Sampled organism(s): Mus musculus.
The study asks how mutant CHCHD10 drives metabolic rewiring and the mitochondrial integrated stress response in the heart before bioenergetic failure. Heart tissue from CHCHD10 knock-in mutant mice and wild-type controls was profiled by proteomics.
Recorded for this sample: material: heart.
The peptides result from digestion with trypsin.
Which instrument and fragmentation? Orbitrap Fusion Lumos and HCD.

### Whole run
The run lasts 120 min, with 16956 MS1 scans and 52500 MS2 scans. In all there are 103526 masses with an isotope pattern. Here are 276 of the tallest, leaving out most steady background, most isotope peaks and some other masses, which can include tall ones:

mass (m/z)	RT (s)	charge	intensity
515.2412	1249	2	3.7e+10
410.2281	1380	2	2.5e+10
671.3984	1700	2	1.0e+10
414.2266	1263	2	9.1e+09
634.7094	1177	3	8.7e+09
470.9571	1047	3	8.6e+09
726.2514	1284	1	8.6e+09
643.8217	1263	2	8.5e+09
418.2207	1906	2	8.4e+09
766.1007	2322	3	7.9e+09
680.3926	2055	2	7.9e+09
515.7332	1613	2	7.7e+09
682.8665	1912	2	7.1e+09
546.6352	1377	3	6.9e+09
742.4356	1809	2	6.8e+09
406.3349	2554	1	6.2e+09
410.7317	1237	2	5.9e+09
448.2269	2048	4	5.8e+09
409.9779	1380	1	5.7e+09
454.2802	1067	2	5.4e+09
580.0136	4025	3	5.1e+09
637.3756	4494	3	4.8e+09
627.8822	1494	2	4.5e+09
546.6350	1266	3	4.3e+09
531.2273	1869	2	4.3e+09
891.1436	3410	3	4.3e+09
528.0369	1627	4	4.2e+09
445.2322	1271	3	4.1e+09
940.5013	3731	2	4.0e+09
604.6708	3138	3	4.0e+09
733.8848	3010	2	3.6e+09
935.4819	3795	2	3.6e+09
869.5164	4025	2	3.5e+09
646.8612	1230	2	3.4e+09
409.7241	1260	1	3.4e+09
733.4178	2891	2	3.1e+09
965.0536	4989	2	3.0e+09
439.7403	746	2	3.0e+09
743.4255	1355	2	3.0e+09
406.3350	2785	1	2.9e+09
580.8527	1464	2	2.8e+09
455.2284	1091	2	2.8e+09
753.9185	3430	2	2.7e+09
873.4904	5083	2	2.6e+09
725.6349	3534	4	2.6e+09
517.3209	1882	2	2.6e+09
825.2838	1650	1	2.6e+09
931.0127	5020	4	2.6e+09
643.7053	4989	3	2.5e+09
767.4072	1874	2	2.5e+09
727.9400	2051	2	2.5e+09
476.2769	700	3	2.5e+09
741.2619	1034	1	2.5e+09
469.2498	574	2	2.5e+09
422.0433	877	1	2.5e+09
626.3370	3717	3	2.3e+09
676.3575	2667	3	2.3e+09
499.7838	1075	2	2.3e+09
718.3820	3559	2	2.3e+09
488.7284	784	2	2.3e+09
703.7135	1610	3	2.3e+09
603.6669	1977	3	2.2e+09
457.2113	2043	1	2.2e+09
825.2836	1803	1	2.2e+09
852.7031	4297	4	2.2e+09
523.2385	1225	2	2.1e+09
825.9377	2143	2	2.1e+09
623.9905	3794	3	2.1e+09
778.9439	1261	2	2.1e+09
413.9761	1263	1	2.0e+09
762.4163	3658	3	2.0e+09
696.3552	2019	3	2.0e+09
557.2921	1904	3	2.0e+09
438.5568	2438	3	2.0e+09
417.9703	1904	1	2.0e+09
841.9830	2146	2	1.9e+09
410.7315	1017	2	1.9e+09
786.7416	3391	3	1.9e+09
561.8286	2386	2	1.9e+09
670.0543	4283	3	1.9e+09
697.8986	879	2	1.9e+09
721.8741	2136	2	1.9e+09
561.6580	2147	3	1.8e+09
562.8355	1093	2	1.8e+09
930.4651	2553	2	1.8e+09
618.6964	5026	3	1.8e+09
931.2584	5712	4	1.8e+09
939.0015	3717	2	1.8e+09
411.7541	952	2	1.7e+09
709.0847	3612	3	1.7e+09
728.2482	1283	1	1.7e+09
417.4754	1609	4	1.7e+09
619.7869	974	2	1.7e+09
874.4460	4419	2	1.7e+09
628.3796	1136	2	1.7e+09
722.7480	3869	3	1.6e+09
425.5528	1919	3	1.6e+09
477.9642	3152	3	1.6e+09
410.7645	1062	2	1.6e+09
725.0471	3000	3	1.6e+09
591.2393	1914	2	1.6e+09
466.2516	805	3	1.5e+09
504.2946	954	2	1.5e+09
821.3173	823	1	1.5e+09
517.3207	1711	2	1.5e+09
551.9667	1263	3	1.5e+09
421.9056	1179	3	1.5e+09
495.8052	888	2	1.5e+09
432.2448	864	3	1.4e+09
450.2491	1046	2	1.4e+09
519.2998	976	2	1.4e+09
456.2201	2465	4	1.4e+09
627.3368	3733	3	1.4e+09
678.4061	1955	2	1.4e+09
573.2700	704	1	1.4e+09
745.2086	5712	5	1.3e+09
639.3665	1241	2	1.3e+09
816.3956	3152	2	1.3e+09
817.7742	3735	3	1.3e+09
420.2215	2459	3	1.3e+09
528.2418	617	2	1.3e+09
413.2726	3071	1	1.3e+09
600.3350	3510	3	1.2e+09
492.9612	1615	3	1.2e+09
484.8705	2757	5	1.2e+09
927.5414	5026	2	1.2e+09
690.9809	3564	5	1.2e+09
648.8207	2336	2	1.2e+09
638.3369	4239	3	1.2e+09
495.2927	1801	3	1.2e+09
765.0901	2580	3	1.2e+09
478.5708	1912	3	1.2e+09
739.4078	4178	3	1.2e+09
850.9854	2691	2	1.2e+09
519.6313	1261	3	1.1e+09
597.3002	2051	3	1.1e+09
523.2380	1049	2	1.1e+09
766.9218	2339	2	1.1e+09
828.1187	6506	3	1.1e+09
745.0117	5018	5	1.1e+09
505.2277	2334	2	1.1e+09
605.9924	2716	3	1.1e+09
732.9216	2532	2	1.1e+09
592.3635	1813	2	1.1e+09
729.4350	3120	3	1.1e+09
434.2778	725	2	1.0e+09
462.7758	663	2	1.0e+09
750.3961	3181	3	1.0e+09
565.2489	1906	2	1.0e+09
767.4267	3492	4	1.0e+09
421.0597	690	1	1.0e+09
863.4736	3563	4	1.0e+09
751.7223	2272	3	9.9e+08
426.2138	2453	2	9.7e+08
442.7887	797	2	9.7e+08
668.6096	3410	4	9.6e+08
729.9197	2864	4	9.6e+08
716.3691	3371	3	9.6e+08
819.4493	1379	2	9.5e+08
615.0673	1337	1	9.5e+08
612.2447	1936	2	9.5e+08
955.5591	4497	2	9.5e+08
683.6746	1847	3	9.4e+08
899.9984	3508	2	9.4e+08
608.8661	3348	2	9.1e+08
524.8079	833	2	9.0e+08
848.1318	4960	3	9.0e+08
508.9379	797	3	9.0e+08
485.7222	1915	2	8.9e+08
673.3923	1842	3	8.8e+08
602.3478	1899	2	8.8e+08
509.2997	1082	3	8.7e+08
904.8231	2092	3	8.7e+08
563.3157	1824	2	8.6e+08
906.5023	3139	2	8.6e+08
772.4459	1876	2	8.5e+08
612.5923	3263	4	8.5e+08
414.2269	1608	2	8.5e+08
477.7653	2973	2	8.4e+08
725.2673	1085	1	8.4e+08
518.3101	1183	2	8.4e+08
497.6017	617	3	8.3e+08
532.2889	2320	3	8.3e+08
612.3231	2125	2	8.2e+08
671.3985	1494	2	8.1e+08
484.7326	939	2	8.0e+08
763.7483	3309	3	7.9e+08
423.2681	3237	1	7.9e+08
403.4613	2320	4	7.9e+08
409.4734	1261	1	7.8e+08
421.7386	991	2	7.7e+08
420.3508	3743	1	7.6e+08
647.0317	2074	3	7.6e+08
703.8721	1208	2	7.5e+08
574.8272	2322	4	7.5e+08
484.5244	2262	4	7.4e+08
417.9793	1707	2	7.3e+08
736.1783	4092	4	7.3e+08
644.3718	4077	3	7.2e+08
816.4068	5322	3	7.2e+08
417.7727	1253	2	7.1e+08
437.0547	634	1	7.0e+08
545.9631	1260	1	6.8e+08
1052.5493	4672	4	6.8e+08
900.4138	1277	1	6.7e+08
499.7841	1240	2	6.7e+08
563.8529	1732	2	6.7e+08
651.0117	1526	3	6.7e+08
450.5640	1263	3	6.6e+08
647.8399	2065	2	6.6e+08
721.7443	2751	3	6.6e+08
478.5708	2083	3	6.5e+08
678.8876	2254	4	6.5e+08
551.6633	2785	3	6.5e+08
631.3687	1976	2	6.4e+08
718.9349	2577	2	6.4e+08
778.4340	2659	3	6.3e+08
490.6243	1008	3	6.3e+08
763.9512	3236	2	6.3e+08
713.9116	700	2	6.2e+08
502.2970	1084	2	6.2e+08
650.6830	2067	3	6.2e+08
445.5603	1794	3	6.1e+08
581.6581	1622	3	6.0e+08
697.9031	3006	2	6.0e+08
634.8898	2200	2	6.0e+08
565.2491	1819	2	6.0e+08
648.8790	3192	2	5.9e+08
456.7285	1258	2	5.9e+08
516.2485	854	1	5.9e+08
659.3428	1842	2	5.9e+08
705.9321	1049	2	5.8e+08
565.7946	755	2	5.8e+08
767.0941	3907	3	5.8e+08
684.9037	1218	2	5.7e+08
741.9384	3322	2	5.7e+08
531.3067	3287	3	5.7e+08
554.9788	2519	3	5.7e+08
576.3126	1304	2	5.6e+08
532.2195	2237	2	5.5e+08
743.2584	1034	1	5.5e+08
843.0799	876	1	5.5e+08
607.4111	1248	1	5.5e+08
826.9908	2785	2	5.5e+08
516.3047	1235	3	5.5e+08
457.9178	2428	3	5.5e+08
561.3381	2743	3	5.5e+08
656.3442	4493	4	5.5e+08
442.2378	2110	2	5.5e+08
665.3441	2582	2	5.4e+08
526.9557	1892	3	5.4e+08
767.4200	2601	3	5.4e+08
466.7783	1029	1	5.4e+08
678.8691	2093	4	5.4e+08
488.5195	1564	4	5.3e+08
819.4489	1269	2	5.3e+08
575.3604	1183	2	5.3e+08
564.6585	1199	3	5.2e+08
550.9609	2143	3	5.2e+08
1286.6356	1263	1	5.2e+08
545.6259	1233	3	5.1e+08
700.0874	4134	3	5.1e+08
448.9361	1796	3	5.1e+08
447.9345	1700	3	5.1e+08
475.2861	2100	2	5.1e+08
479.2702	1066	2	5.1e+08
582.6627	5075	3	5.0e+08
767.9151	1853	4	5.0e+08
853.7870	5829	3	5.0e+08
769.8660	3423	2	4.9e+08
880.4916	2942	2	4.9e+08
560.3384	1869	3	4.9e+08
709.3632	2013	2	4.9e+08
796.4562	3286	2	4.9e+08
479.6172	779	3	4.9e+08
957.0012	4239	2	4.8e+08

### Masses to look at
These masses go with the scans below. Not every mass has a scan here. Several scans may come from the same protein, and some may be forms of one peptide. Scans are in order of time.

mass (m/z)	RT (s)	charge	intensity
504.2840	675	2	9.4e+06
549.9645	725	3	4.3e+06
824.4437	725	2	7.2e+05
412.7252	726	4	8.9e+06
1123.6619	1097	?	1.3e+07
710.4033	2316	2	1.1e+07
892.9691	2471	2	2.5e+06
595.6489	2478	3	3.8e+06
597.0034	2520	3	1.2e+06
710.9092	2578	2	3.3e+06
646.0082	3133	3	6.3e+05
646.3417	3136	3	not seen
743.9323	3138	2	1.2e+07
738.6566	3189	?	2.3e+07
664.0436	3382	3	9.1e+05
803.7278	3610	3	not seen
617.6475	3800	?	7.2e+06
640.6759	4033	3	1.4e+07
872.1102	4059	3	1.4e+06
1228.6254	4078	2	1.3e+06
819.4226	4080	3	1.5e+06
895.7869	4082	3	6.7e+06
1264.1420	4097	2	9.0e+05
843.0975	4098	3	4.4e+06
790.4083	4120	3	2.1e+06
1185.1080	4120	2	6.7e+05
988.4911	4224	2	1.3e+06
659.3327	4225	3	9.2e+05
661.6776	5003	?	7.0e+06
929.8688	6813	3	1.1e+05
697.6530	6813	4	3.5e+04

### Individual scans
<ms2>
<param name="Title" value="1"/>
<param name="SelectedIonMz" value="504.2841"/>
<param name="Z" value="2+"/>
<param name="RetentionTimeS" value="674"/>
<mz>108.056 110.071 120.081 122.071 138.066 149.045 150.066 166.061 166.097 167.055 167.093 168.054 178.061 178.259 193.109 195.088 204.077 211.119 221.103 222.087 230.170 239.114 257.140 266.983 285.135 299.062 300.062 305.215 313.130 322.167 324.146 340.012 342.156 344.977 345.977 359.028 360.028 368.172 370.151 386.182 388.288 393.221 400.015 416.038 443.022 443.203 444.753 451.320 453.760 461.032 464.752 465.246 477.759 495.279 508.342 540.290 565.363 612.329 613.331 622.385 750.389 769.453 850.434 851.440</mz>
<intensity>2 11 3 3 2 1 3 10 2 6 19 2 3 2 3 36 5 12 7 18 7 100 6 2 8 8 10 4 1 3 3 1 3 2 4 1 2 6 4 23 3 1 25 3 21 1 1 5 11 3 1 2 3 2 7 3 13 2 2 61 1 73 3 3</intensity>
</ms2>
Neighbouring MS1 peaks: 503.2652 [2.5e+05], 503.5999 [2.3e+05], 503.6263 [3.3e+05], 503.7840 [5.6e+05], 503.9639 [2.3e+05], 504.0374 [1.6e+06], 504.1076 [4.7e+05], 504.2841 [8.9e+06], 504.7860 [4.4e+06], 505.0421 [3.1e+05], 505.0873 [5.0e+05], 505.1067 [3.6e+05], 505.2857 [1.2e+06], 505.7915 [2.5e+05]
Shortlist:
1. THFGGGK(tmtpro): 0.99
Source protein: Small ribosomal subunit protein eS24 (Rps24, P62849)
Interpreted peaks: 110.07 immonium H, 120.08 immonium F, 211.12 a2, 221.10 b2-18, 239.11 b2, 257.14 int. HF-28, 285.14 int. HF, 305.22 whole tag, 342.16 int. HFG, 368.17 b3-18, 386.18 b3, 443.20 b4, 451.32 y1, 453.76 y6^2, 495.28 parent-18^2, 508.34 y2, 565.36 y3, 622.39 y4, 769.45 y5

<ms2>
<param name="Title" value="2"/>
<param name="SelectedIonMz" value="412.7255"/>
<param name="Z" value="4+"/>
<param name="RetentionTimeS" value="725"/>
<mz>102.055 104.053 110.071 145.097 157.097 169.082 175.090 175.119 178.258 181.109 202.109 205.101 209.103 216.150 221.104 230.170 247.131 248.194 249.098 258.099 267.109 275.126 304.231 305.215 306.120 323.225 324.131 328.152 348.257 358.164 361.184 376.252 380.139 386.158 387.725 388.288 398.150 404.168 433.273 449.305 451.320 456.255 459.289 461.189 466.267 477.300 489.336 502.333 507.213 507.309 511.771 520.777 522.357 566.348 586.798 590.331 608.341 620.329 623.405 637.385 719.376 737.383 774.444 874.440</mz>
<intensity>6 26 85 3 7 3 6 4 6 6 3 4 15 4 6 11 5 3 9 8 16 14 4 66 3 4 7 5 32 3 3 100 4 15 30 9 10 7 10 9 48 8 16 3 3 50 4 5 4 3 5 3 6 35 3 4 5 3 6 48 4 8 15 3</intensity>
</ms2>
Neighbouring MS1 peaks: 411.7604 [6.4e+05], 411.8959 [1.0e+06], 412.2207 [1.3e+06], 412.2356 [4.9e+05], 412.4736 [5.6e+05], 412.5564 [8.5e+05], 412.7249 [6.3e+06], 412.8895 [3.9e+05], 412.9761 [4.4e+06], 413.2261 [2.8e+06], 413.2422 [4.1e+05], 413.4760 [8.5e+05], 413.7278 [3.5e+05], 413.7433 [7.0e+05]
Shortlist:
1. (tmtpro)-ATMEHHADK(tmtpro): 0.99
Source protein: [Pyruvate dehydrogenase (acetyl-transferring)] kinase isozyme 1, mitochondrial (Pdk1, Q8BFP9)
Interpreted peaks: 102.06 immonium E, 104.05 immonium M, 110.07 immonium H, 181.11 int. HA-28, 209.10 int. HA, 247.13 int. HH-28, 249.10 int. EH-18, 267.11 int. EH, 275.13 int. HH, 305.22 whole tag, 324.13 int. HAD, 348.26 a1, 376.25 b1, 380.14 int. MEH-18, 386.16 int. EHH-18, 387.73 y4^2, 398.15 int. MEH, 404.17 int. EHH, 449.31 a2, 451.32 y1, 456.26 y5^2, 459.29 b2-18, 461.19 int. HHAD, 477.30 b2, 511.77 y6-18^2, 520.78 y6^2, 566.35 y2, 590.33 b3-18, 608.34 b3, 637.39 y3, 719.38 b4-18, 737.38 b4, 774.44 y4, 874.44 b5

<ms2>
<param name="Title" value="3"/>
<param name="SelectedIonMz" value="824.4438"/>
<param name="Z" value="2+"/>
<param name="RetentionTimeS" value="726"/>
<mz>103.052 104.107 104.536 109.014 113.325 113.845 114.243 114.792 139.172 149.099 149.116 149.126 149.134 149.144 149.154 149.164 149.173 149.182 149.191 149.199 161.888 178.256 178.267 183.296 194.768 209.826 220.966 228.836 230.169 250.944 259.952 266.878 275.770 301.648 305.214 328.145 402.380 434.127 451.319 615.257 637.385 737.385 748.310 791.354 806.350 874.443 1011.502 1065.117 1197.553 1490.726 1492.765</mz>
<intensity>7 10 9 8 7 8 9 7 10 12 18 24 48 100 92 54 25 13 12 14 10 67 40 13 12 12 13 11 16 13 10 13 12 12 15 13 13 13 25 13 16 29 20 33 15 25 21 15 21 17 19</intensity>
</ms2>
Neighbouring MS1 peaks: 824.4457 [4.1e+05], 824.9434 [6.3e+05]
Same neutral mass as scan 2, in a different charge state and at about the same time. Shared peaks include that scan's b4, b5, y1 and y3.
Shortlist:
1. (tmtpro)-ATMEHHADK(tmtpro): 0.90
Source protein: [Pyruvate dehydrogenase (acetyl-transferring)] kinase isozyme 1, mitochondrial (Pdk1, Q8BFP9)
Interpreted peaks: 305.21 whole tag, 451.32 y1, 637.39 y3, 737.39 b4, 874.44 b5, 1011.50 b6

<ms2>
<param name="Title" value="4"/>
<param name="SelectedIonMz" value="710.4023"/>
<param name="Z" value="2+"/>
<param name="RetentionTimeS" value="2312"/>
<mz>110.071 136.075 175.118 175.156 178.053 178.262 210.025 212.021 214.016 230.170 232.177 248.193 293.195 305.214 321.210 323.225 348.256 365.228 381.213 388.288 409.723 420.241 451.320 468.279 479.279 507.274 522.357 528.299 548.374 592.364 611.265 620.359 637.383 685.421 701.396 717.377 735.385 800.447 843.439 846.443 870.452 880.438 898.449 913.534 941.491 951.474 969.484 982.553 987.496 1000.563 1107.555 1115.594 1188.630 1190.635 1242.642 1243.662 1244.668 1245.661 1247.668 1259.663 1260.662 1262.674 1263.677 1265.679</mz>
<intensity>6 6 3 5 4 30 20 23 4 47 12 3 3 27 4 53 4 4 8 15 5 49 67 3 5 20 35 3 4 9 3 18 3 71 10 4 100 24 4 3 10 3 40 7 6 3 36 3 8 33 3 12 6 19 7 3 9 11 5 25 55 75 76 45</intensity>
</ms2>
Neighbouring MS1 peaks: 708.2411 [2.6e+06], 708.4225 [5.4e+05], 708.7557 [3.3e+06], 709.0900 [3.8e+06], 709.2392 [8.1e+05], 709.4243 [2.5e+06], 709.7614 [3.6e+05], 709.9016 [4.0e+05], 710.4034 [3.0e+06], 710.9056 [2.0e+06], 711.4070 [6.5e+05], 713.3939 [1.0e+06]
Shortlist:
1. (tmtpro)-DSLDYAK(tmtpro): 0.99
Source protein: Small ribosomal subunit protein eS24 (Rps24, P62849)
Interpreted peaks: 136.08 immonium Y, 305.21 whole tag, 420.24 b1, 451.32 y1, 479.28 a2, 507.27 b2, 522.36 y2, 592.36 a3, 620.36 b3, 685.42 y3, 701.40 parent-18^2, 717.38 b4-18, 735.39 b4, 800.45 y4, 870.45 a5, 880.44 b5-18, 898.45 b5, 913.53 y5, 941.49 a6, 951.47 b6-18, 969.48 b6, 982.55 y6-18, 1000.56 y6

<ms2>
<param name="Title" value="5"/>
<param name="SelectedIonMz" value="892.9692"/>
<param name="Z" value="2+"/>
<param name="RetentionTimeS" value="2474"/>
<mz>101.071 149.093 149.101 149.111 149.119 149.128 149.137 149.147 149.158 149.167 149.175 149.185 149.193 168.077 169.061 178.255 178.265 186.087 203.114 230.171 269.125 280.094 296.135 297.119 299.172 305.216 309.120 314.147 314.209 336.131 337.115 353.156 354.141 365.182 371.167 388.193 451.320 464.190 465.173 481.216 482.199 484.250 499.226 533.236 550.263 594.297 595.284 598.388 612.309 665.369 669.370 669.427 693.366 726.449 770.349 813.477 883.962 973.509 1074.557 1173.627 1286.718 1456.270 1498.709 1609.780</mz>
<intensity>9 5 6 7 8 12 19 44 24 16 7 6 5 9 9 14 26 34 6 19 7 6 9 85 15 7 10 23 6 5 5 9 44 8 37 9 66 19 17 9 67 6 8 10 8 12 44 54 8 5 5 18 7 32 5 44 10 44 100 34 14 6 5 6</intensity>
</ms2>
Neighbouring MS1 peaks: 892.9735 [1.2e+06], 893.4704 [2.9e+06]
Shortlist:
1. QGQGQLVTC(cam)SGAFK(tmtpro): 0.99
Source protein: DNA damage-binding protein 1 (Ddb1, Q3U1J4)
Interpreted peaks: 101.07 a1, 168.08 b2-18, 169.06 b2-17, 186.09 b2, 296.14 b3-18, 297.12 b3-17, 299.17 int. GQL, 305.22 whole tag, 314.15 b3, 314.21 int. LVT, 353.16 b4-18, 354.14 b4-17, 371.17 b4, 451.32 y1, 481.22 b5-18, 482.20 b5-17, 499.23 b5, 594.30 b6-18, 595.28 b6-17, 598.39 y2, 612.31 b6, 669.43 y3, 693.37 b7-18, 726.45 y4, 813.48 y5, 883.96 parent-18^2, 973.51 y6, 1074.56 y7, 1173.63 y8, 1286.72 y9

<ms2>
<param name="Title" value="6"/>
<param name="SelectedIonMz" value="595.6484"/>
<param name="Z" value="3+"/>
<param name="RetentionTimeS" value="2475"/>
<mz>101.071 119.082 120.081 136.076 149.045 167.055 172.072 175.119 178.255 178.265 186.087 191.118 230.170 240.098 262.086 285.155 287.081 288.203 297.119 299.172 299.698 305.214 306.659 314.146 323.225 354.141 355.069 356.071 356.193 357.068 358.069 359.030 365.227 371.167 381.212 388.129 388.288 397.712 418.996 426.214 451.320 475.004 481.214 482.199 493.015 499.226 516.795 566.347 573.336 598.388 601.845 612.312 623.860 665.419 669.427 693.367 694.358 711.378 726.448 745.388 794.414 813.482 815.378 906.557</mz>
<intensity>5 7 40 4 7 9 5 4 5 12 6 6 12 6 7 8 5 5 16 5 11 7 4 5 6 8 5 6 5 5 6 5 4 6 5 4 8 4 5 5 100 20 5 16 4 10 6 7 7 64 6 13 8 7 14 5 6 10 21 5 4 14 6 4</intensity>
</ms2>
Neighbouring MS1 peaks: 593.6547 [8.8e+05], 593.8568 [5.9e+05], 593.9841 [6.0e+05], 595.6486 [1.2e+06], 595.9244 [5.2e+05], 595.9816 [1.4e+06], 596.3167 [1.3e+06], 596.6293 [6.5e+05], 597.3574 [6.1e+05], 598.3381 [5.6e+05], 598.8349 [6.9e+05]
The same neutral mass as scan 5, in a different charge state and at about the same time. Shared peaks include scan 5's b4, b5, b6, y1, y2, y3, y4 and y5.
Shortlist:
1. QGQGQLVTC(cam)SGAFK(tmtpro): 0.99
Source protein: DNA damage-binding protein 1 (Ddb1, Q3U1J4)
Interpreted peaks: 101.07 a1, 120.08 immonium F, 186.09 b2, 262.09 int. TC(cam), 297.12 b3-17, 299.17 int. GQL, 299.70 y2^2, 305.21 whole tag, 314.15 b3, 354.14 b4-17, 371.17 b4, 451.32 y1, 481.21 b5-18, 482.20 b5-17, 499.23 b5, 598.39 y2, 612.31 b6, 669.43 y3, 693.37 b7-18, 694.36 b7-17, 711.38 b7, 726.45 y4, 794.41 b8-18, 813.48 y5

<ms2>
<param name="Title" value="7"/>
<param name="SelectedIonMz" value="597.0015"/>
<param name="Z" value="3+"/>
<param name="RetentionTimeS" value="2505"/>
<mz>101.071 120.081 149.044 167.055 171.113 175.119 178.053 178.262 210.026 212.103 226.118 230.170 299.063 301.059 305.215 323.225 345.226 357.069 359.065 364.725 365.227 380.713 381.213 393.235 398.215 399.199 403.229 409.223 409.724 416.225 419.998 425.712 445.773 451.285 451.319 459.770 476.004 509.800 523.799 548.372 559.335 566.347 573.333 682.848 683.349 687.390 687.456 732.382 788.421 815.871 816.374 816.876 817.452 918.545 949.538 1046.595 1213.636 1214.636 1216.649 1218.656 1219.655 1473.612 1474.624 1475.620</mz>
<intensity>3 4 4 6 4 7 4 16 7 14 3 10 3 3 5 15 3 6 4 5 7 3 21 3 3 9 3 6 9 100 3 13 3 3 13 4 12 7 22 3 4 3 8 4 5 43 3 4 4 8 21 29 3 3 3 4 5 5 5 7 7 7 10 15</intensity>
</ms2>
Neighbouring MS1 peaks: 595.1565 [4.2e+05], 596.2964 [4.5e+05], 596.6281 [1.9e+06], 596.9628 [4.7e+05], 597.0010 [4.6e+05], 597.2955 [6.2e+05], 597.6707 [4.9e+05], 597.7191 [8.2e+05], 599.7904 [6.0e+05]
Shortlist:
1. (tmtpro)-RSEGALQVLDPGSR: 0.90
Source protein: KN motif and ankyrin repeat domain-containing protein 3 (Kank3, Q9Z1P7)
Interpreted peaks: 101.07 immonium Q, 175.12 y1, 305.22 whole tag, 398.22 y4-18, 399.20 y4-17, 403.23 b5^2, 416.23 y4, 459.77 b6^2, 523.80 b7^2, 573.33 b8^2, 687.39 b10^2, 788.42 b5-17, 1046.60 b7

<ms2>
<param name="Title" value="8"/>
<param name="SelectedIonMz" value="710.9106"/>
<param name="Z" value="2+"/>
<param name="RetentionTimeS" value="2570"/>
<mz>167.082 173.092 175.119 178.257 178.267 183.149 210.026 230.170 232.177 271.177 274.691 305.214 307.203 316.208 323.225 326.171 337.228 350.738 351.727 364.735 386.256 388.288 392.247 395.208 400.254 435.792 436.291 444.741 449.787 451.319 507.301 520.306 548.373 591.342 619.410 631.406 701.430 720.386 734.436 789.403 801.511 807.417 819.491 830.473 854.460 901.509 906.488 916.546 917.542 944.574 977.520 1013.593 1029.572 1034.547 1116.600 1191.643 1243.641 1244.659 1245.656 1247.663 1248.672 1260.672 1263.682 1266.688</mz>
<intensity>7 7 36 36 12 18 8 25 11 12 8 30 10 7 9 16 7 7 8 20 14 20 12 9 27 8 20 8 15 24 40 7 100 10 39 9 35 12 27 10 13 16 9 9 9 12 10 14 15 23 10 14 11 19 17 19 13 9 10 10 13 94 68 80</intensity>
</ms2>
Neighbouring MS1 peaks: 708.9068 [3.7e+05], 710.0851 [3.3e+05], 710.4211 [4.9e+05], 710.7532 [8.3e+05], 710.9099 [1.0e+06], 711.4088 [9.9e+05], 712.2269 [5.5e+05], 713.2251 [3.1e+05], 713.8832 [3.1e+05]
Shortlist:
1. (tmtpro)-SQAESVAGVLR: 0.99
Source protein: KN motif and ankyrin repeat domain-containing protein 3 (Kank3, Q9Z1P7)
Interpreted peaks: 175.12 y1, 271.18 y2-17, 305.21 whole tag, 392.25 b1, 520.31 b2, 591.34 b3, 701.43 y7, 720.39 b4, 789.40 b5-18, 807.42 b5, 830.47 y8, 901.51 y9, 906.49 b6, 977.52 b7, 1029.57 y10, 1034.55 b8

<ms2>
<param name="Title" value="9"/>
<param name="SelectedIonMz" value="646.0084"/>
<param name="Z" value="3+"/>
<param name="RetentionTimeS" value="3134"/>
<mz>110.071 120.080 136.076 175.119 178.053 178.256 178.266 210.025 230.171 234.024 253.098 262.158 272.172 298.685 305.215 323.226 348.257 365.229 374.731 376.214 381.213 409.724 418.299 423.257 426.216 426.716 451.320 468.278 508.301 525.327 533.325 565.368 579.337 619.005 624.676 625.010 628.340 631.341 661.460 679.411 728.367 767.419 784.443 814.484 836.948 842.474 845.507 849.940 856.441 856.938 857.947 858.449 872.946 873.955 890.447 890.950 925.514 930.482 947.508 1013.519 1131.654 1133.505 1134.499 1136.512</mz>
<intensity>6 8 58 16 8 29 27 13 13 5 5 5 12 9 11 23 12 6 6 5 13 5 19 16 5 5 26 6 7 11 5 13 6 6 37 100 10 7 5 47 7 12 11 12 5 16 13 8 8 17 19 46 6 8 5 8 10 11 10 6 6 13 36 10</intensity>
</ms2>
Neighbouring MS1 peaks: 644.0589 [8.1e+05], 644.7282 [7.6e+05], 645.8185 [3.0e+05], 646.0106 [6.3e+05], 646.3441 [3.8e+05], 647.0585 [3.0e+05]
Shortlist:
1. (tmtpro)-LFNYM(ox)YSTAPRPR: 0.99
Source protein: [Pyruvate dehydrogenase (acetyl-transferring)] kinase isozyme 1, mitochondrial (Pdk1, Q8BFP9)
Interpreted peaks: 120.08 immonium F, 136.08 immonium Y, 175.12 y1, 272.17 y2, 298.69 y5^2, 305.22 whole tag, 418.30 b1, 508.30 y4-17, 525.33 y4, 565.37 b2, 579.34 y5-17, 624.68 parent-64^3, 679.41 b3, 767.42 y7-17, 784.44 y7, 814.48 a4, 842.47 b4, 872.95 b12-17^2, 925.51 b5-64, 930.48 y8-17, 947.51 y8

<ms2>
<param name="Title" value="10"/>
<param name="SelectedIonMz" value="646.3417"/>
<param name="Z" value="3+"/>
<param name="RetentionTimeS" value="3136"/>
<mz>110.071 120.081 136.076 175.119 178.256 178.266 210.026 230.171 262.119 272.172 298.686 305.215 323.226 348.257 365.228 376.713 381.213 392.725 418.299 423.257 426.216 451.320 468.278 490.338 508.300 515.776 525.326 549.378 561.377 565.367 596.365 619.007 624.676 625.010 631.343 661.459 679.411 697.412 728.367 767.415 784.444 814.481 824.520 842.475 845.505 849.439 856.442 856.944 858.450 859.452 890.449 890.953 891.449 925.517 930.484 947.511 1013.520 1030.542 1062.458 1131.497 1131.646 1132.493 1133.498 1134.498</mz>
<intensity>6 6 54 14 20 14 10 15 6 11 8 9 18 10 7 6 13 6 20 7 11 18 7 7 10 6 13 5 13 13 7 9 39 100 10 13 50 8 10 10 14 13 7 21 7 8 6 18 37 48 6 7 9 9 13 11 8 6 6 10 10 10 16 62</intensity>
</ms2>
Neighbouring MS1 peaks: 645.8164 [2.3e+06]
Shortlist:
1. (tmtpro)-LFNYM(ox)YSTAPRPR with an M+1 precursor: 0.99
Source protein: [Pyruvate dehydrogenase (acetyl-transferring)] kinase isozyme 1, mitochondrial (Pdk1, Q8BFP9)
Interpreted peaks: 120.08 immonium F, 136.08 immonium Y, 175.12 y1, 272.17 y2, 298.69 y5^2, 305.22 whole tag, 392.73 y7^2, 418.30 b1, 508.30 y4-17, 525.33 y4, 565.37 b2, 596.37 y5, 624.68 parent-64^3, 625.01 parent-64^3 13C, 679.41 b3, 697.41 y6, 767.42 y7-17, 784.44 y7, 814.48 a4, 842.48 b4, 925.52 b5-64, 930.48 y8-17, 947.51 y8, 1030.54 y9-64

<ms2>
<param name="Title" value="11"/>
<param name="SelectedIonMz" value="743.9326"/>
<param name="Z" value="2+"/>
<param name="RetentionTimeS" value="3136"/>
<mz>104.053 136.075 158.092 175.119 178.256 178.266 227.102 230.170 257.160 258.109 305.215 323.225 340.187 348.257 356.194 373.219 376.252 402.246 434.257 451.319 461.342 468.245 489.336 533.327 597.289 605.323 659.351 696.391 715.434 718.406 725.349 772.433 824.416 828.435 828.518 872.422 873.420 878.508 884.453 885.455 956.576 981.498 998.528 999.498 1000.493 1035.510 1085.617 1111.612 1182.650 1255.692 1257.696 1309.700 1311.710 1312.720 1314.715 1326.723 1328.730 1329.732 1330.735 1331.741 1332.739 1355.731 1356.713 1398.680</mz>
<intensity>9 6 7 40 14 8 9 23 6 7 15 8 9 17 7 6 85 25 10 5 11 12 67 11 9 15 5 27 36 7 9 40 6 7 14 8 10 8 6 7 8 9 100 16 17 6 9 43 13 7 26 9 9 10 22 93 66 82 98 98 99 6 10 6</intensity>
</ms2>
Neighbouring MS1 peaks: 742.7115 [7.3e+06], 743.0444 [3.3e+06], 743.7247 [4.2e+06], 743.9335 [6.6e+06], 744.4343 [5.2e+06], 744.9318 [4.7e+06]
Shortlist:
1. (tmtpro)-ALPELQEQVR: 0.99
Source protein: KN motif and ankyrin repeat domain-containing protein 3 (Kank3, Q9Z1P7)
Interpreted peaks: 158.09 y1-17, 175.12 y1, 257.16 y2-17, 305.22 whole tag, 340.19 int. LPE, 348.26 a1, 376.25 b1, 402.25 y3, 461.34 a2, 468.25 int. PELQ, 489.34 b2, 597.29 int. PELQE, 659.35 y5, 715.43 b4, 725.35 int. PELQEQ, 772.43 y6, 828.52 b5, 884.45 y7-17, 885.46 y7-17 13C, 956.58 b6, 981.50 y8-17, 998.53 y8, 1085.62 b7, 1111.61 y9

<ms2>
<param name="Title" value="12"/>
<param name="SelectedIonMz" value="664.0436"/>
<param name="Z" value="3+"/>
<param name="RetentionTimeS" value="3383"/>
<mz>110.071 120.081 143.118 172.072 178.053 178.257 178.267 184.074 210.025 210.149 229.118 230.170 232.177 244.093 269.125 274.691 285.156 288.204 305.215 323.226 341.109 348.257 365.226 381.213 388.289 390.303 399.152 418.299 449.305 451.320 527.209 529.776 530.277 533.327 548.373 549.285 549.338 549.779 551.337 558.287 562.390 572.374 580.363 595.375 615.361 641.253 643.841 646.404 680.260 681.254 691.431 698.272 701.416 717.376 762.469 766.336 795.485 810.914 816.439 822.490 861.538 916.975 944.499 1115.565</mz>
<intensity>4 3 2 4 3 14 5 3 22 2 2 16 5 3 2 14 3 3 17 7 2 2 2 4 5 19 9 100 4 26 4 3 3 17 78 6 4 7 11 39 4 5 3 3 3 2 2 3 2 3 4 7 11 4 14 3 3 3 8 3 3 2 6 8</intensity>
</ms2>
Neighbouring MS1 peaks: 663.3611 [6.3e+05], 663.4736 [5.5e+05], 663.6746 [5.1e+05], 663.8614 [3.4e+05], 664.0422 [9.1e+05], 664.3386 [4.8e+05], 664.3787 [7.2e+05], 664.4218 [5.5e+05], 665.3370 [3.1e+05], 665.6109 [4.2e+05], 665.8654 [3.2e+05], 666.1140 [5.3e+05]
Shortlist:
1. (tmtpro)-LPGEDQNGLVDPK(tmtpro): 0.99
Source protein: Protein prune homolog 2 (Prune2, Q52KR3)
Interpreted peaks: 172.07 int. NG, 244.09 int. DQ, 274.69 y2^2, 285.16 int. NGL, 305.22 whole tag, 390.30 a1, 399.15 int. PGED, 418.30 b1, 451.32 y1, 527.21 int. PGEDQ, 548.37 y2, 572.37 b3, 641.25 int. PGEDQN, 701.42 b4, 762.47 y4, 816.44 b5, 944.50 b6, 1115.57 b8

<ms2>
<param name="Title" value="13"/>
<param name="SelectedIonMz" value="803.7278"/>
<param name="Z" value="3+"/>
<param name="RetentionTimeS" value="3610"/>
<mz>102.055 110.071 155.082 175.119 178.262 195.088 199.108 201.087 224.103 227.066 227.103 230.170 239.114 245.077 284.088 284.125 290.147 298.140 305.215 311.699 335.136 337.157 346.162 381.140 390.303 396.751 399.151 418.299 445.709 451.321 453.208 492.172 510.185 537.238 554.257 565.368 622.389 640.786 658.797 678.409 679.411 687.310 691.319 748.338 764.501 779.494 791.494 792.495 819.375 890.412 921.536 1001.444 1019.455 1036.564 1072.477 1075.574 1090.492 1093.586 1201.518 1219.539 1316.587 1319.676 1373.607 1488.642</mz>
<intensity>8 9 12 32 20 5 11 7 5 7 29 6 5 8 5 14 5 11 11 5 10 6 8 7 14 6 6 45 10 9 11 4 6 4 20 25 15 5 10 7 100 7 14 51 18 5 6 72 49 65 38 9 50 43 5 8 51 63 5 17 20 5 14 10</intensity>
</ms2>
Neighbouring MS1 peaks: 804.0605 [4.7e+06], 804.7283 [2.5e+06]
Shortlist:
1. (tmtpro)-IFGGIEDGPEAEAAGHTYDR: 0.99
Source protein: GTP-binding protein RAD (Rrad, O88667)
Interpreted peaks: 102.06 immonium E, 110.07 immonium H, 155.08 int. GP, 175.12 y1, 195.09 int. GH, 199.11 int. PE-28, 201.09 int. EA, 227.07 int. ED-18, 227.10 int. PE, 239.11 int. HT, 245.08 int. ED, 284.13 int. GPE, 290.15 y2, 298.14 int. PEA, 305.22 whole tag, 337.16 y5-18^2, 346.16 y5^2, 390.30 a1, 399.15 int. EDGP, 418.30 b1, 445.71 y8^2, 453.21 y3, 554.26 y4, 565.37 b2, 622.39 b3, 658.80 y12^2, 679.41 b4, 687.31 y13^2, 691.32 y5, 748.34 y6, 764.50 a5, 792.50 b5, 819.38 y7, 890.41 y8, 921.54 b6, 1001.44 y9-18, 1019.46 y9, 1036.56 b7, 1072.48 y10-18, 1075.57 b8-18, 1090.49 y10, 1093.59 b8, 1201.52 y11-18, 1219.54 y11, 1316.59 y12, 1319.68 b10, 1373.61 y13, 1488.64 y14

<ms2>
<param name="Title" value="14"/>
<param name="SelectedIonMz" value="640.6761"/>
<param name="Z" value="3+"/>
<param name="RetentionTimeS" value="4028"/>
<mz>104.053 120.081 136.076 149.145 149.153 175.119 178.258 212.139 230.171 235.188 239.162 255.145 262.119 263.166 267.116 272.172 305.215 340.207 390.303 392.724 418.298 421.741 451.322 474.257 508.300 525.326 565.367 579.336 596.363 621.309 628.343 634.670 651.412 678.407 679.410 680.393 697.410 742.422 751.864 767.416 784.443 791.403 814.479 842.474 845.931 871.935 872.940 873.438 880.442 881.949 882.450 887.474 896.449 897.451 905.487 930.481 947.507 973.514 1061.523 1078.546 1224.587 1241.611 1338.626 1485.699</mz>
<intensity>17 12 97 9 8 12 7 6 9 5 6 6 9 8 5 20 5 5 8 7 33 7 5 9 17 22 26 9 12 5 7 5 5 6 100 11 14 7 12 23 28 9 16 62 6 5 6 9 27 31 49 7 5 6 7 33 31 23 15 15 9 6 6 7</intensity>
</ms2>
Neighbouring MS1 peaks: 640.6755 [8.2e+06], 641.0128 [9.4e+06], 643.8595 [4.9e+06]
Relative to scan 9, the neutral mass is about 16.00 Da lighter. Recurring here: that scan's b2, b3, b4, y1, y2, y4, y7 and y8.
Shortlist:
1. (tmtpro)-LFNYMYSTAPRPR: 0.99
Source protein: [Pyruvate dehydrogenase (acetyl-transferring)] kinase isozyme 1, mitochondrial (Pdk1, Q8BFP9)
Interpreted peaks: 104.05 immonium M, 120.08 immonium F, 136.08 immonium Y, 175.12 y1, 255.15 y2-17, 262.12 int. FN, 263.17 y4^2, 272.17 y2, 305.22 whole tag, 340.21 y6-18^2, 390.30 a1, 392.72 y7^2, 418.30 b1, 474.26 y8^2, 508.30 y4-17, 525.33 y4, 565.37 b2, 579.34 y5-17, 596.36 y5, 621.31 y10^2, 634.67 parent-18^3, 651.41 a3, 679.41 b3, 697.41 y6, 751.86 y12^2, 767.42 y7-17, 784.44 y7, 814.48 a4, 842.47 b4, 930.48 y8-17, 947.51 y8, 973.51 b5, 1061.52 y9-17, 1078.55 y9, 1224.59 y10-17, 1241.61 y10, 1338.63 y11-17, 1485.70 y12-17

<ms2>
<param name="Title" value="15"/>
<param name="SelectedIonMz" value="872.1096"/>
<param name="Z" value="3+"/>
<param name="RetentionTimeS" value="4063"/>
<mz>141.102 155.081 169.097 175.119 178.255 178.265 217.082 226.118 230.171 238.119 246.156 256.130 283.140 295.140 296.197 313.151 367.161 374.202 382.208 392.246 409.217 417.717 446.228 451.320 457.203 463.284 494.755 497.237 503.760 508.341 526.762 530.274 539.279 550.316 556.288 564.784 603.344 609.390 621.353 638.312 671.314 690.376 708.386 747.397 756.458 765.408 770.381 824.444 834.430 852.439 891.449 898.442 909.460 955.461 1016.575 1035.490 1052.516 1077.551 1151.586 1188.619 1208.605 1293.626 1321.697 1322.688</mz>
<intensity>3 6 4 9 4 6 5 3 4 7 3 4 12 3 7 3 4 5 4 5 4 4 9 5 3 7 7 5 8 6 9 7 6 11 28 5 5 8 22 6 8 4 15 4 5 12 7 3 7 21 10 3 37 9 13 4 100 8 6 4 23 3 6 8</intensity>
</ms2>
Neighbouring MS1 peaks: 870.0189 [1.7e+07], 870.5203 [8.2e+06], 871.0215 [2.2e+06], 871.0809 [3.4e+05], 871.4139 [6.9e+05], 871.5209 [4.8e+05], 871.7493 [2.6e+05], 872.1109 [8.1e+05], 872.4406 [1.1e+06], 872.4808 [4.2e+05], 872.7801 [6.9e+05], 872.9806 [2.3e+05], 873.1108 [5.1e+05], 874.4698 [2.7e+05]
Shortlist:
1. (tmtpro)-SASASGSGPASELGVPGQVDFYAR: 0.99
Source protein: [Pyruvate dehydrogenase (acetyl-transferring)] kinase isozyme 1, mitochondrial (Pdk1, Q8BFP9)
Interpreted peaks: 141.10 int. PA-28, 155.08 int. GP, 169.10 int. PA, 175.12 y1, 217.08 int. SE, 226.12 int. GPA, 238.12 int. PAS-18, 246.16 y2, 256.13 int. PAS, 283.14 int. PGQ, 313.15 int. SGPA, 382.21 int. VPGQ, 392.25 b1, 409.22 y3, 463.28 b2, 497.24 int. PGQVD, 526.76 y9^2, 550.32 b3, 556.29 y4, 603.34 b4-18, 621.35 b4, 671.31 y5, 690.38 b5-18, 708.39 b5, 747.40 b6-18, 765.41 b6, 770.38 y6, 824.44 a7, 834.43 b7-18, 852.44 b7, 891.45 b8-18, 898.44 y7, 909.46 b8, 955.46 y8, 1035.49 y9-17, 1052.52 y9, 1077.55 b10, 1151.59 y10, 1208.61 y11, 1293.63 b12, 1321.70 y12

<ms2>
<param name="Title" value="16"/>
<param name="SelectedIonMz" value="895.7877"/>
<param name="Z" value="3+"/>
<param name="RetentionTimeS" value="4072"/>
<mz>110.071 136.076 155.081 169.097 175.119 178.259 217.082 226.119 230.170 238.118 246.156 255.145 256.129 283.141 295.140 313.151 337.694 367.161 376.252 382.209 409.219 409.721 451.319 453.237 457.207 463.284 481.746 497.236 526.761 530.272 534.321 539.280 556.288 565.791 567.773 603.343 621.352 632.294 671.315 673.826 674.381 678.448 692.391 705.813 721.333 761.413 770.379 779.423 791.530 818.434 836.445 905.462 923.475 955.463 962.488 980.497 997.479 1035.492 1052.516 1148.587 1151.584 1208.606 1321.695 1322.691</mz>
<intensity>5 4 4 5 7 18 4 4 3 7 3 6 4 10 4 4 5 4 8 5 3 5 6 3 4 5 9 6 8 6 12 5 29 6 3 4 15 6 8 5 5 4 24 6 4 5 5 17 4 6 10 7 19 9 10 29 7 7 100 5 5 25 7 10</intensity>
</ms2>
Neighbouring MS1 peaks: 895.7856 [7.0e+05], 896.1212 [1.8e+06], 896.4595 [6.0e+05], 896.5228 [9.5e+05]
Compared with scan 15, the neutral mass is about 71.03 Da heavier. The peaks in common include that scan's y5, y6, y8, y9, y9^2, y10, y11 and y12. Shifted by that mass: that scan's b1 to 463.28 (b2 here), b2 to 534.32 (b3 here), b3 to 621.35 (b4 here), b4 to 692.39 (b5 here), b5 to 779.42 (b6 here).
Shortlist:
1. (tmtpro)-ASASASGSGPASELGVPGQVDFYAR: 0.99
Source protein: [Pyruvate dehydrogenase (acetyl-transferring)] kinase isozyme 1, mitochondrial (Pdk1, Q8BFP9)
Interpreted peaks: 136.08 immonium Y, 155.08 int. GP, 169.10 int. PA, 175.12 y1, 217.08 int. SE, 226.12 int. GPA, 238.12 int. PAS-18, 246.16 y2, 256.13 int. PAS, 283.14 int. PGQ, 313.15 int. SGPA, 376.25 b1, 382.21 int. VPGQ, 409.22 y3, 463.28 b2, 497.24 int. PGQVD, 526.76 y9^2, 534.32 b3, 556.29 y4, 603.34 b4-18, 621.35 b4, 671.32 y5, 674.38 b5-18, 692.39 b5, 761.41 b6-18, 770.38 y6, 779.42 b6, 818.43 b7-18, 836.45 b7, 905.46 b8-18, 923.48 b8, 955.46 y8, 962.49 b9-18, 980.50 b9, 997.48 y20^2, 1035.49 y9-17, 1052.52 y9, 1148.59 b11, 1151.58 y10, 1208.61 y11, 1321.70 y12, 1322.69 y12 13C

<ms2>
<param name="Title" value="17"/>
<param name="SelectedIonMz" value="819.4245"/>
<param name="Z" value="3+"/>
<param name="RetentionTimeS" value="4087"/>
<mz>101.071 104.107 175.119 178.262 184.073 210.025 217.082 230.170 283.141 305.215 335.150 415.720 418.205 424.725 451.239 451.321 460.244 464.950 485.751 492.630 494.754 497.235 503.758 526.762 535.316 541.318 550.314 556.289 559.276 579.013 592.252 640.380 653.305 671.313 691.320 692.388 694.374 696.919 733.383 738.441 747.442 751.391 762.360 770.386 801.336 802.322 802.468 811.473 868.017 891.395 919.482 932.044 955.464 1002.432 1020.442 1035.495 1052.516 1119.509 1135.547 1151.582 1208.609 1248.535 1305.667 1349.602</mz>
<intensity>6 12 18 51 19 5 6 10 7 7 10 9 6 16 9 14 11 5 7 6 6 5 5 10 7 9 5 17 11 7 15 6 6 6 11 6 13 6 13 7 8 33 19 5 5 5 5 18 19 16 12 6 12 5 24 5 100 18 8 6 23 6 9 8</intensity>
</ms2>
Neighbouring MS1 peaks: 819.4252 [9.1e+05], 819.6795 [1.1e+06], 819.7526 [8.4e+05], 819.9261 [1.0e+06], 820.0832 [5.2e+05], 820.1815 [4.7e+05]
Compared with scan 15, this peptide measures about 158.06 Da lighter. The peaks in common include scan 15's y4, y5, y6, y8, y9, y9^2, y10 and y11. Shifted by that mass: that scan's b7 to 694.37 (b5 here), b8 to 751.39 (b6 here), b10 to 919.48 (b8 here), b12 to 1135.55 (b10 here).
Shortlist:
1. (tmtpro)-SASGSGPASELGVPGQVDFYAR: 0.90
Source protein: [Pyruvate dehydrogenase (acetyl-transferring)] kinase isozyme 1, mitochondrial (Pdk1, Q8BFP9)
Interpreted peaks: 101.07 immonium Q, 175.12 y1, 283.14 int. PGQ, 305.22 whole tag, 497.24 int. PGQVD, 526.76 y9^2, 550.31 b3, 556.29 y4, 653.31 y5-18, 671.31 y5, 694.37 b5, 733.38 b6-18, 751.39 b6, 770.39 y6, 919.48 b8, 955.46 y8, 1035.50 y9-17, 1052.52 y9, 1135.55 b10, 1151.58 y10, 1208.61 y11, 1305.67 b12

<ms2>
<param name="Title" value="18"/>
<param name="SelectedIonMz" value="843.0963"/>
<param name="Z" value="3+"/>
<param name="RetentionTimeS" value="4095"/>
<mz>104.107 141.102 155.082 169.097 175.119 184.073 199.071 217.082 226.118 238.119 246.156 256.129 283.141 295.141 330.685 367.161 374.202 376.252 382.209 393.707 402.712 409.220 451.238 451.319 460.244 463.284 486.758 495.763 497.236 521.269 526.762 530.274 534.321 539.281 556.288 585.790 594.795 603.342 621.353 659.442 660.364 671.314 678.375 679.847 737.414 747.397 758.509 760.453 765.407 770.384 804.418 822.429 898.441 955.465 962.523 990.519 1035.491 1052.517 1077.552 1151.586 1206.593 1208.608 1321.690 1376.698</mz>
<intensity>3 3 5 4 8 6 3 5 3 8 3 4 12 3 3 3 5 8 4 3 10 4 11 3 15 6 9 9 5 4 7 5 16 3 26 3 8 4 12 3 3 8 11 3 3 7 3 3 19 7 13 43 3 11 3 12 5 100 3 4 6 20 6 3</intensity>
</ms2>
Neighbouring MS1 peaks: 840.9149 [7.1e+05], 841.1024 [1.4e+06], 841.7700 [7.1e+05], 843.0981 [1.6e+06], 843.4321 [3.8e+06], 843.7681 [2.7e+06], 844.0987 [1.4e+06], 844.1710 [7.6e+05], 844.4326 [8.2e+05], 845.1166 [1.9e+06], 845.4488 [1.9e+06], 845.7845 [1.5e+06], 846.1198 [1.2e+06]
Against scan 17, the neutral mass is about 71.02 Da heavier. The peaks in common include that scan's y4, y5, y6, y8, y9, y9^2, y10 and y11. Moved by the same mass: scan 17's b8 to 990.52 (b9 here), b12 to 1376.70 (b13 here).
Shortlist:
1. (tmtpro)-ASASGSGPASELGVPGQVDFYAR: 0.99
Source protein: [Pyruvate dehydrogenase (acetyl-transferring)] kinase isozyme 1, mitochondrial (Pdk1, Q8BFP9)
Interpreted peaks: 141.10 int. PA-28, 155.08 int. GP, 169.10 int. PA, 175.12 y1, 199.07 int. SE-18, 217.08 int. SE, 226.12 int. GPA, 238.12 int. PAS-18, 246.16 y2, 256.13 int. PAS, 283.14 int. PGQ, 376.25 b1, 382.21 int. VPGQ, 409.22 y3, 463.28 b2, 497.24 int. PGQVD, 526.76 y9^2, 534.32 b3, 556.29 y4, 603.34 b4-18, 621.35 b4, 660.36 b5-18, 671.31 y5, 678.38 b5, 737.41 a6, 747.40 b6-18, 765.41 b6, 770.38 y6, 804.42 b7-18, 822.43 b7, 898.44 y7, 955.47 y8, 962.52 a9, 990.52 b9, 1035.49 y9-17, 1052.52 y9, 1077.55 b10, 1151.59 y10, 1206.59 b11, 1208.61 y11, 1321.69 y12, 1376.70 b13

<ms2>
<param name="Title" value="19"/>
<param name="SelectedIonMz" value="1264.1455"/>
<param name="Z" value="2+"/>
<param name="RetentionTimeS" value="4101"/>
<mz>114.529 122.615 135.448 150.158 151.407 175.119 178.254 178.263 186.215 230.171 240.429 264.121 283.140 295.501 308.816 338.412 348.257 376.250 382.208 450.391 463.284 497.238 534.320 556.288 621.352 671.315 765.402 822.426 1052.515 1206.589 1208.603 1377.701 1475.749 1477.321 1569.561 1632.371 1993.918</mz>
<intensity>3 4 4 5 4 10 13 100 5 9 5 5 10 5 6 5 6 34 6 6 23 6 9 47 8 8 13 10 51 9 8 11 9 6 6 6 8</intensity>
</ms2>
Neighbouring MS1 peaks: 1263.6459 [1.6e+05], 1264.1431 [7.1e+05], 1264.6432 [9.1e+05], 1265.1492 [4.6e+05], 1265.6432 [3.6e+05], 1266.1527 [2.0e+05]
Same neutral mass as scan 18, in a different charge state and at about the same time. Shared peaks include scan 18's b6, b7, b11, y1, y4, y5, y9 and y11.
Shortlist:
1. (tmtpro)-ASASGSGPASELGVPGQVDFYAR: 0.99
Source protein: [Pyruvate dehydrogenase (acetyl-transferring)] kinase isozyme 1, mitochondrial (Pdk1, Q8BFP9)
Interpreted peaks: 175.12 y1, 283.14 int. PGQ, 348.26 a1, 376.25 b1, 382.21 int. VPGQ, 463.28 b2, 497.24 int. PGQVD, 534.32 b3, 556.29 y4, 621.35 b4, 671.32 y5, 765.40 b6, 822.43 b7, 1052.52 y9, 1206.59 b11, 1208.60 y11

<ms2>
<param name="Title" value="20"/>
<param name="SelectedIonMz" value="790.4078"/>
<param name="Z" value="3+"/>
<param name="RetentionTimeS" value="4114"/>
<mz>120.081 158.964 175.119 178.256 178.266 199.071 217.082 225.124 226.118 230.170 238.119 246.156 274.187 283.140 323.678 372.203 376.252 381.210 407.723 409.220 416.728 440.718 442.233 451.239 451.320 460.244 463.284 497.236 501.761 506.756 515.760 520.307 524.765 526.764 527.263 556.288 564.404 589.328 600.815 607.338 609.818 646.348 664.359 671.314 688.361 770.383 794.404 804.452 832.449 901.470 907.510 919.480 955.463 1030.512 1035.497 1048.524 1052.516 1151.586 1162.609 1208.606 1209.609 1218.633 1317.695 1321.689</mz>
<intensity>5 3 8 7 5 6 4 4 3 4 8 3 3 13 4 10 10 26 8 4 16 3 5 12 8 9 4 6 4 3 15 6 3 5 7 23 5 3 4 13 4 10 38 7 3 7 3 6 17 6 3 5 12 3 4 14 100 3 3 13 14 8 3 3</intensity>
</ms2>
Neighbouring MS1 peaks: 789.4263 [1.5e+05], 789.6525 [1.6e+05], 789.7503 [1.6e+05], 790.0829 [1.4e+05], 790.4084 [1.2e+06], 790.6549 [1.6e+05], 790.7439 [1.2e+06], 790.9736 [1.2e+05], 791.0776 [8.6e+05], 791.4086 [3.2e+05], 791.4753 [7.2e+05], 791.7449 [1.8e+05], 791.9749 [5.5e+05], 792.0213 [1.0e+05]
Relative to scan 17, the neutral mass is about 87.05 Da lighter. Shared peaks include scan 17's y4, y5, y6, y8, y9, y9^2, y10 and y11. Moved by the same mass: scan 17's b5 to 607.34 (b4 here), b8 to 832.45 (b7 here), b12 to 1218.63 (b11 here).
Shortlist:
1. (tmtpro)-ASGSGPASELGVPGQVDFYAR: 0.99
Source protein: [Pyruvate dehydrogenase (acetyl-transferring)] kinase isozyme 1, mitochondrial (Pdk1, Q8BFP9)
Interpreted peaks: 120.08 immonium F, 175.12 y1, 199.07 int. SE-18, 217.08 int. SE, 226.12 int. GPA, 246.16 y2, 283.14 int. PGQ, 376.25 b1, 409.22 y3, 440.72 y7-18^2, 463.28 b2, 497.24 int. PGQVD, 520.31 b3, 526.76 y9^2, 556.29 y4, 589.33 b4-18, 607.34 b4, 646.35 b5-18, 664.36 b5, 671.31 y5, 770.38 y6, 804.45 a7, 832.45 b7, 901.47 b8-18, 919.48 b8, 955.46 y8, 1030.51 b9-18, 1035.50 y9-17, 1048.52 b9, 1052.52 y9, 1151.59 y10, 1208.61 y11, 1209.61 y11 13C, 1218.63 b11, 1317.70 b12, 1321.69 y12

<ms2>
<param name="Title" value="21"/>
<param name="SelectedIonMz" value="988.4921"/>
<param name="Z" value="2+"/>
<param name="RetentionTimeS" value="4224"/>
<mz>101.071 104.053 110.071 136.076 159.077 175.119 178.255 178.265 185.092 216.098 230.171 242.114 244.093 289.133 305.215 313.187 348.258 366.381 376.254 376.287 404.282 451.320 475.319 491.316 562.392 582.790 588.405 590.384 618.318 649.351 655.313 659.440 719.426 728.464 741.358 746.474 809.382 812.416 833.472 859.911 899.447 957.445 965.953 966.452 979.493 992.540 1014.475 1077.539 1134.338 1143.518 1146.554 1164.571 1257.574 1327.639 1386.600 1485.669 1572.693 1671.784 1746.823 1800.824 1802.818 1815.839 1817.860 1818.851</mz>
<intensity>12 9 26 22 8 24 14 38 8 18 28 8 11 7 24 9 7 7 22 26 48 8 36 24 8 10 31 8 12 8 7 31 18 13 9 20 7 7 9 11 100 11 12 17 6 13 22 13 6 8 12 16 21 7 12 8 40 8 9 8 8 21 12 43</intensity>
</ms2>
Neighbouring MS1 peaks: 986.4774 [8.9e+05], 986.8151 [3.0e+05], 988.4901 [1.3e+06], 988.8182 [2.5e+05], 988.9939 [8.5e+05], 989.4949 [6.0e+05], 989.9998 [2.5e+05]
Shortlist:
1. (tmtpro)-VSVENEDSYMLVMR: 0.99
Source protein: Phosphatidylinositol 5-phosphate 4-kinase type-2 gamma (Pip4k2c, Q91XU3)
Interpreted peaks: 104.05 immonium M, 136.08 immonium Y, 175.12 y1, 216.10 int. EN-28, 244.09 int. EN, 289.13 y2-17, 305.22 whole tag, 376.29 a1, 404.28 b1, 491.32 b2, 562.39 a3, 590.38 b3, 649.35 y5, 719.43 b4, 812.42 y6, 833.47 b5, 899.45 y7, 979.49 parent-18^2, 1014.48 y8, 1077.54 b7, 1143.52 y9, 1146.55 b8-18, 1164.57 b8, 1327.64 b9, 1386.60 y11, 1485.67 y12, 1572.69 y13

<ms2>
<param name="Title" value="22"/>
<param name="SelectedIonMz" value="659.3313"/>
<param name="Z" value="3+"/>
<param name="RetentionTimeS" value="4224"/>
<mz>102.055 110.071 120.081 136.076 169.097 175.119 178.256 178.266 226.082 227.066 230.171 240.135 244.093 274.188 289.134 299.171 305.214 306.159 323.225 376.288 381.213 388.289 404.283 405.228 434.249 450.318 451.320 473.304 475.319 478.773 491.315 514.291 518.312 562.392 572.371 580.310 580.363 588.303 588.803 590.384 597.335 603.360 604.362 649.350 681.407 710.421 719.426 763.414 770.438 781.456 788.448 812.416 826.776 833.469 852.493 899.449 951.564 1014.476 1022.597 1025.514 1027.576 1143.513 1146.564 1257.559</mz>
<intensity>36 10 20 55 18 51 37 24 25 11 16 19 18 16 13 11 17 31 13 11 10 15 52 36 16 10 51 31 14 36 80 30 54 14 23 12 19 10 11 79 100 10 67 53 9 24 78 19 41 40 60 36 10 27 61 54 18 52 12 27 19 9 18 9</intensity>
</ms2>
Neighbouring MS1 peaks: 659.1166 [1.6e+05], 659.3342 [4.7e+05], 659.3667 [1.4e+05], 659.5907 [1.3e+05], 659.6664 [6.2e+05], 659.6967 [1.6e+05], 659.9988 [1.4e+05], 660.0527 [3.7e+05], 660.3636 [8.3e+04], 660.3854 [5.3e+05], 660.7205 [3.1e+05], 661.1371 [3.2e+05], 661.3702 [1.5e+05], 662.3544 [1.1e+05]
The same neutral mass as scan 21, in a different charge state and at about the same time. The peaks in common include that scan's b4, b5, y1, y5, y6, y7, y8 and y9.
Shortlist:
1. (tmtpro)-VSVENEDSYMLVMR: 0.99
Source protein: Phosphatidylinositol 5-phosphate 4-kinase type-2 gamma (Pip4k2c, Q91XU3)
Interpreted peaks: 102.06 immonium E, 136.08 immonium Y, 175.12 y1, 226.08 int. EN-18, 244.09 int. EN, 289.13 y2-17, 305.21 whole tag, 306.16 y2, 376.29 a1, 404.28 b1, 405.23 y3, 473.30 b2-18, 491.32 b2, 518.31 y4, 562.39 a3, 572.37 b3-18, 590.38 b3, 649.35 y5, 719.43 b4, 812.42 y6, 833.47 b5, 899.45 y7, 1014.48 y8, 1143.51 y9, 1146.56 b8-18, 1257.56 y10

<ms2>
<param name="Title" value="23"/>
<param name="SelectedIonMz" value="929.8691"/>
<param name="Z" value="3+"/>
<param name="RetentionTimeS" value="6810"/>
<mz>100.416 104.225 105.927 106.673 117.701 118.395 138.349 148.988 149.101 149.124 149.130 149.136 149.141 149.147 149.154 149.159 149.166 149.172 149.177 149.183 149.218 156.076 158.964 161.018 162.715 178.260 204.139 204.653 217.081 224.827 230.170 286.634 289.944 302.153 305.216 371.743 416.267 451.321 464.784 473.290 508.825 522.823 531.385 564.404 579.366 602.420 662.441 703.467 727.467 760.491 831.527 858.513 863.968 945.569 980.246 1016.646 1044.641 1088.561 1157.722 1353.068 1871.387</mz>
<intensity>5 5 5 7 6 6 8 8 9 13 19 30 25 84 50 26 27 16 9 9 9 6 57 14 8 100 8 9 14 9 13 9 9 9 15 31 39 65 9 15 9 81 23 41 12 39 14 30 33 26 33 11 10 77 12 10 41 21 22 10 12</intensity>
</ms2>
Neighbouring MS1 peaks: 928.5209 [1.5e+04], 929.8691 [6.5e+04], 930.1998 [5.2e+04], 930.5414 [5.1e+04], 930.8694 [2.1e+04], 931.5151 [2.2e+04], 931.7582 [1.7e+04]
Shortlist:
1. (tmtpro)-ILATGANVILTTGGIDDMYLK(tmtpro): 0.99
Source protein: T-complex protein 1 subunit alpha (Tcp1, P11983)
Interpreted peaks: 305.22 whole tag, 451.32 y1, 531.39 b2, 564.40 y2, 602.42 b3, 703.47 b4, 727.47 y3, 760.49 b5, 831.53 b6, 858.51 y4, 863.97 y13-17^2, 945.57 b7, 1016.65 a8, 1044.64 b8, 1088.56 y6, 1157.72 b9

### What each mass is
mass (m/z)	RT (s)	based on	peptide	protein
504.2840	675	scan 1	THFGGGK(tmtpro)	Rps24
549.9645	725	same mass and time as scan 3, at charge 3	(tmtpro)-ATMEHHADK(tmtpro)	Pdk1
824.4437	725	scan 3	(tmtpro)-ATMEHHADK(tmtpro)	Pdk1
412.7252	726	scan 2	(tmtpro)-ATMEHHADK(tmtpro)	Pdk1
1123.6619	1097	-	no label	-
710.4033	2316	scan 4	(tmtpro)-DSLDYAK(tmtpro)	Rps24
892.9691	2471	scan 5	QGQGQLVTC(cam)SGAFK(tmtpro)	Ddb1
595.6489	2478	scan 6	QGQGQLVTC(cam)SGAFK(tmtpro)	Ddb1
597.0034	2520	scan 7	(tmtpro)-RSEGALQVLDPGSR	Kank3
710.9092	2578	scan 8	(tmtpro)-SQAESVAGVLR	Kank3
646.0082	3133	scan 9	(tmtpro)-LFNYM(ox)YSTAPRPR	Pdk1
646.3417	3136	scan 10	(tmtpro)-LFNYM(ox)YSTAPRPR with an M+1 precursor	Pdk1
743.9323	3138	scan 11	(tmtpro)-ALPELQEQVR	Kank3
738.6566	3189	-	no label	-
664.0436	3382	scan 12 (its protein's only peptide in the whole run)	(tmtpro)-LPGEDQNGLVDPK(tmtpro)	Prune2 (rests on one peptide)
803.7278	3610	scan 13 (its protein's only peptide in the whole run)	(tmtpro)-IFGGIEDGPEAEAAGHTYDR	Rrad (rests on one peptide)
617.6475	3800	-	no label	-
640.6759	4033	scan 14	(tmtpro)-LFNYMYSTAPRPR	Pdk1
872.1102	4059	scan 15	(tmtpro)-SASASGSGPASELGVPGQVDFYAR	Pdk1
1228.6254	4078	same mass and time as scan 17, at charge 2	(tmtpro)-SASGSGPASELGVPGQVDFYAR	Pdk1
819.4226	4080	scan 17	(tmtpro)-SASGSGPASELGVPGQVDFYAR	Pdk1
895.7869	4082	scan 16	(tmtpro)-ASASASGSGPASELGVPGQVDFYAR	Pdk1
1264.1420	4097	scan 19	(tmtpro)-ASASGSGPASELGVPGQVDFYAR	Pdk1
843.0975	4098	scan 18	(tmtpro)-ASASGSGPASELGVPGQVDFYAR	Pdk1
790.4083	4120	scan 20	(tmtpro)-ASGSGPASELGVPGQVDFYAR	Pdk1
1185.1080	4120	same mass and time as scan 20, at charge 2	(tmtpro)-ASGSGPASELGVPGQVDFYAR	Pdk1
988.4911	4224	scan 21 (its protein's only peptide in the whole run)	(tmtpro)-VSVENEDSYMLVMR	Pip4k2c (rests on one peptide)
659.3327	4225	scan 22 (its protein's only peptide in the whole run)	(tmtpro)-VSVENEDSYMLVMR	Pip4k2c (rests on one peptide)
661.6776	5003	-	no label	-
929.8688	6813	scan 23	(tmtpro)-ILATGANVILTTGGIDDMYLK(tmtpro)	Tcp1
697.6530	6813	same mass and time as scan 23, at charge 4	(tmtpro)-ILATGANVILTTGGIDDMYLK(tmtpro)	Tcp1

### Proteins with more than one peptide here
- Scans 1 and 4: 2 peptides of Small ribosomal subunit protein eS24 (Rps24, P62849). These scans cover residues 62-68 and 77-83 of its 133 residues.
- Scans 2, 3, 9, 10, 14, 15, 16, 17, 18, 19 and 20: 7 peptides of [Pyruvate dehydrogenase (acetyl-transferring)] kinase isozyme 1, mitochondrial (Pdk1, Q8BFP9). These scans cover residues 27-51, 285-293 and 329-341 of its 434 residues.
- Scans 7, 8 and 11: 3 peptides of KN motif and ankyrin repeat domain-containing protein 3 (Kank3, Q9Z1P7). These scans cover residues 205-214, 278-291 and 576-586 of its 791 residues.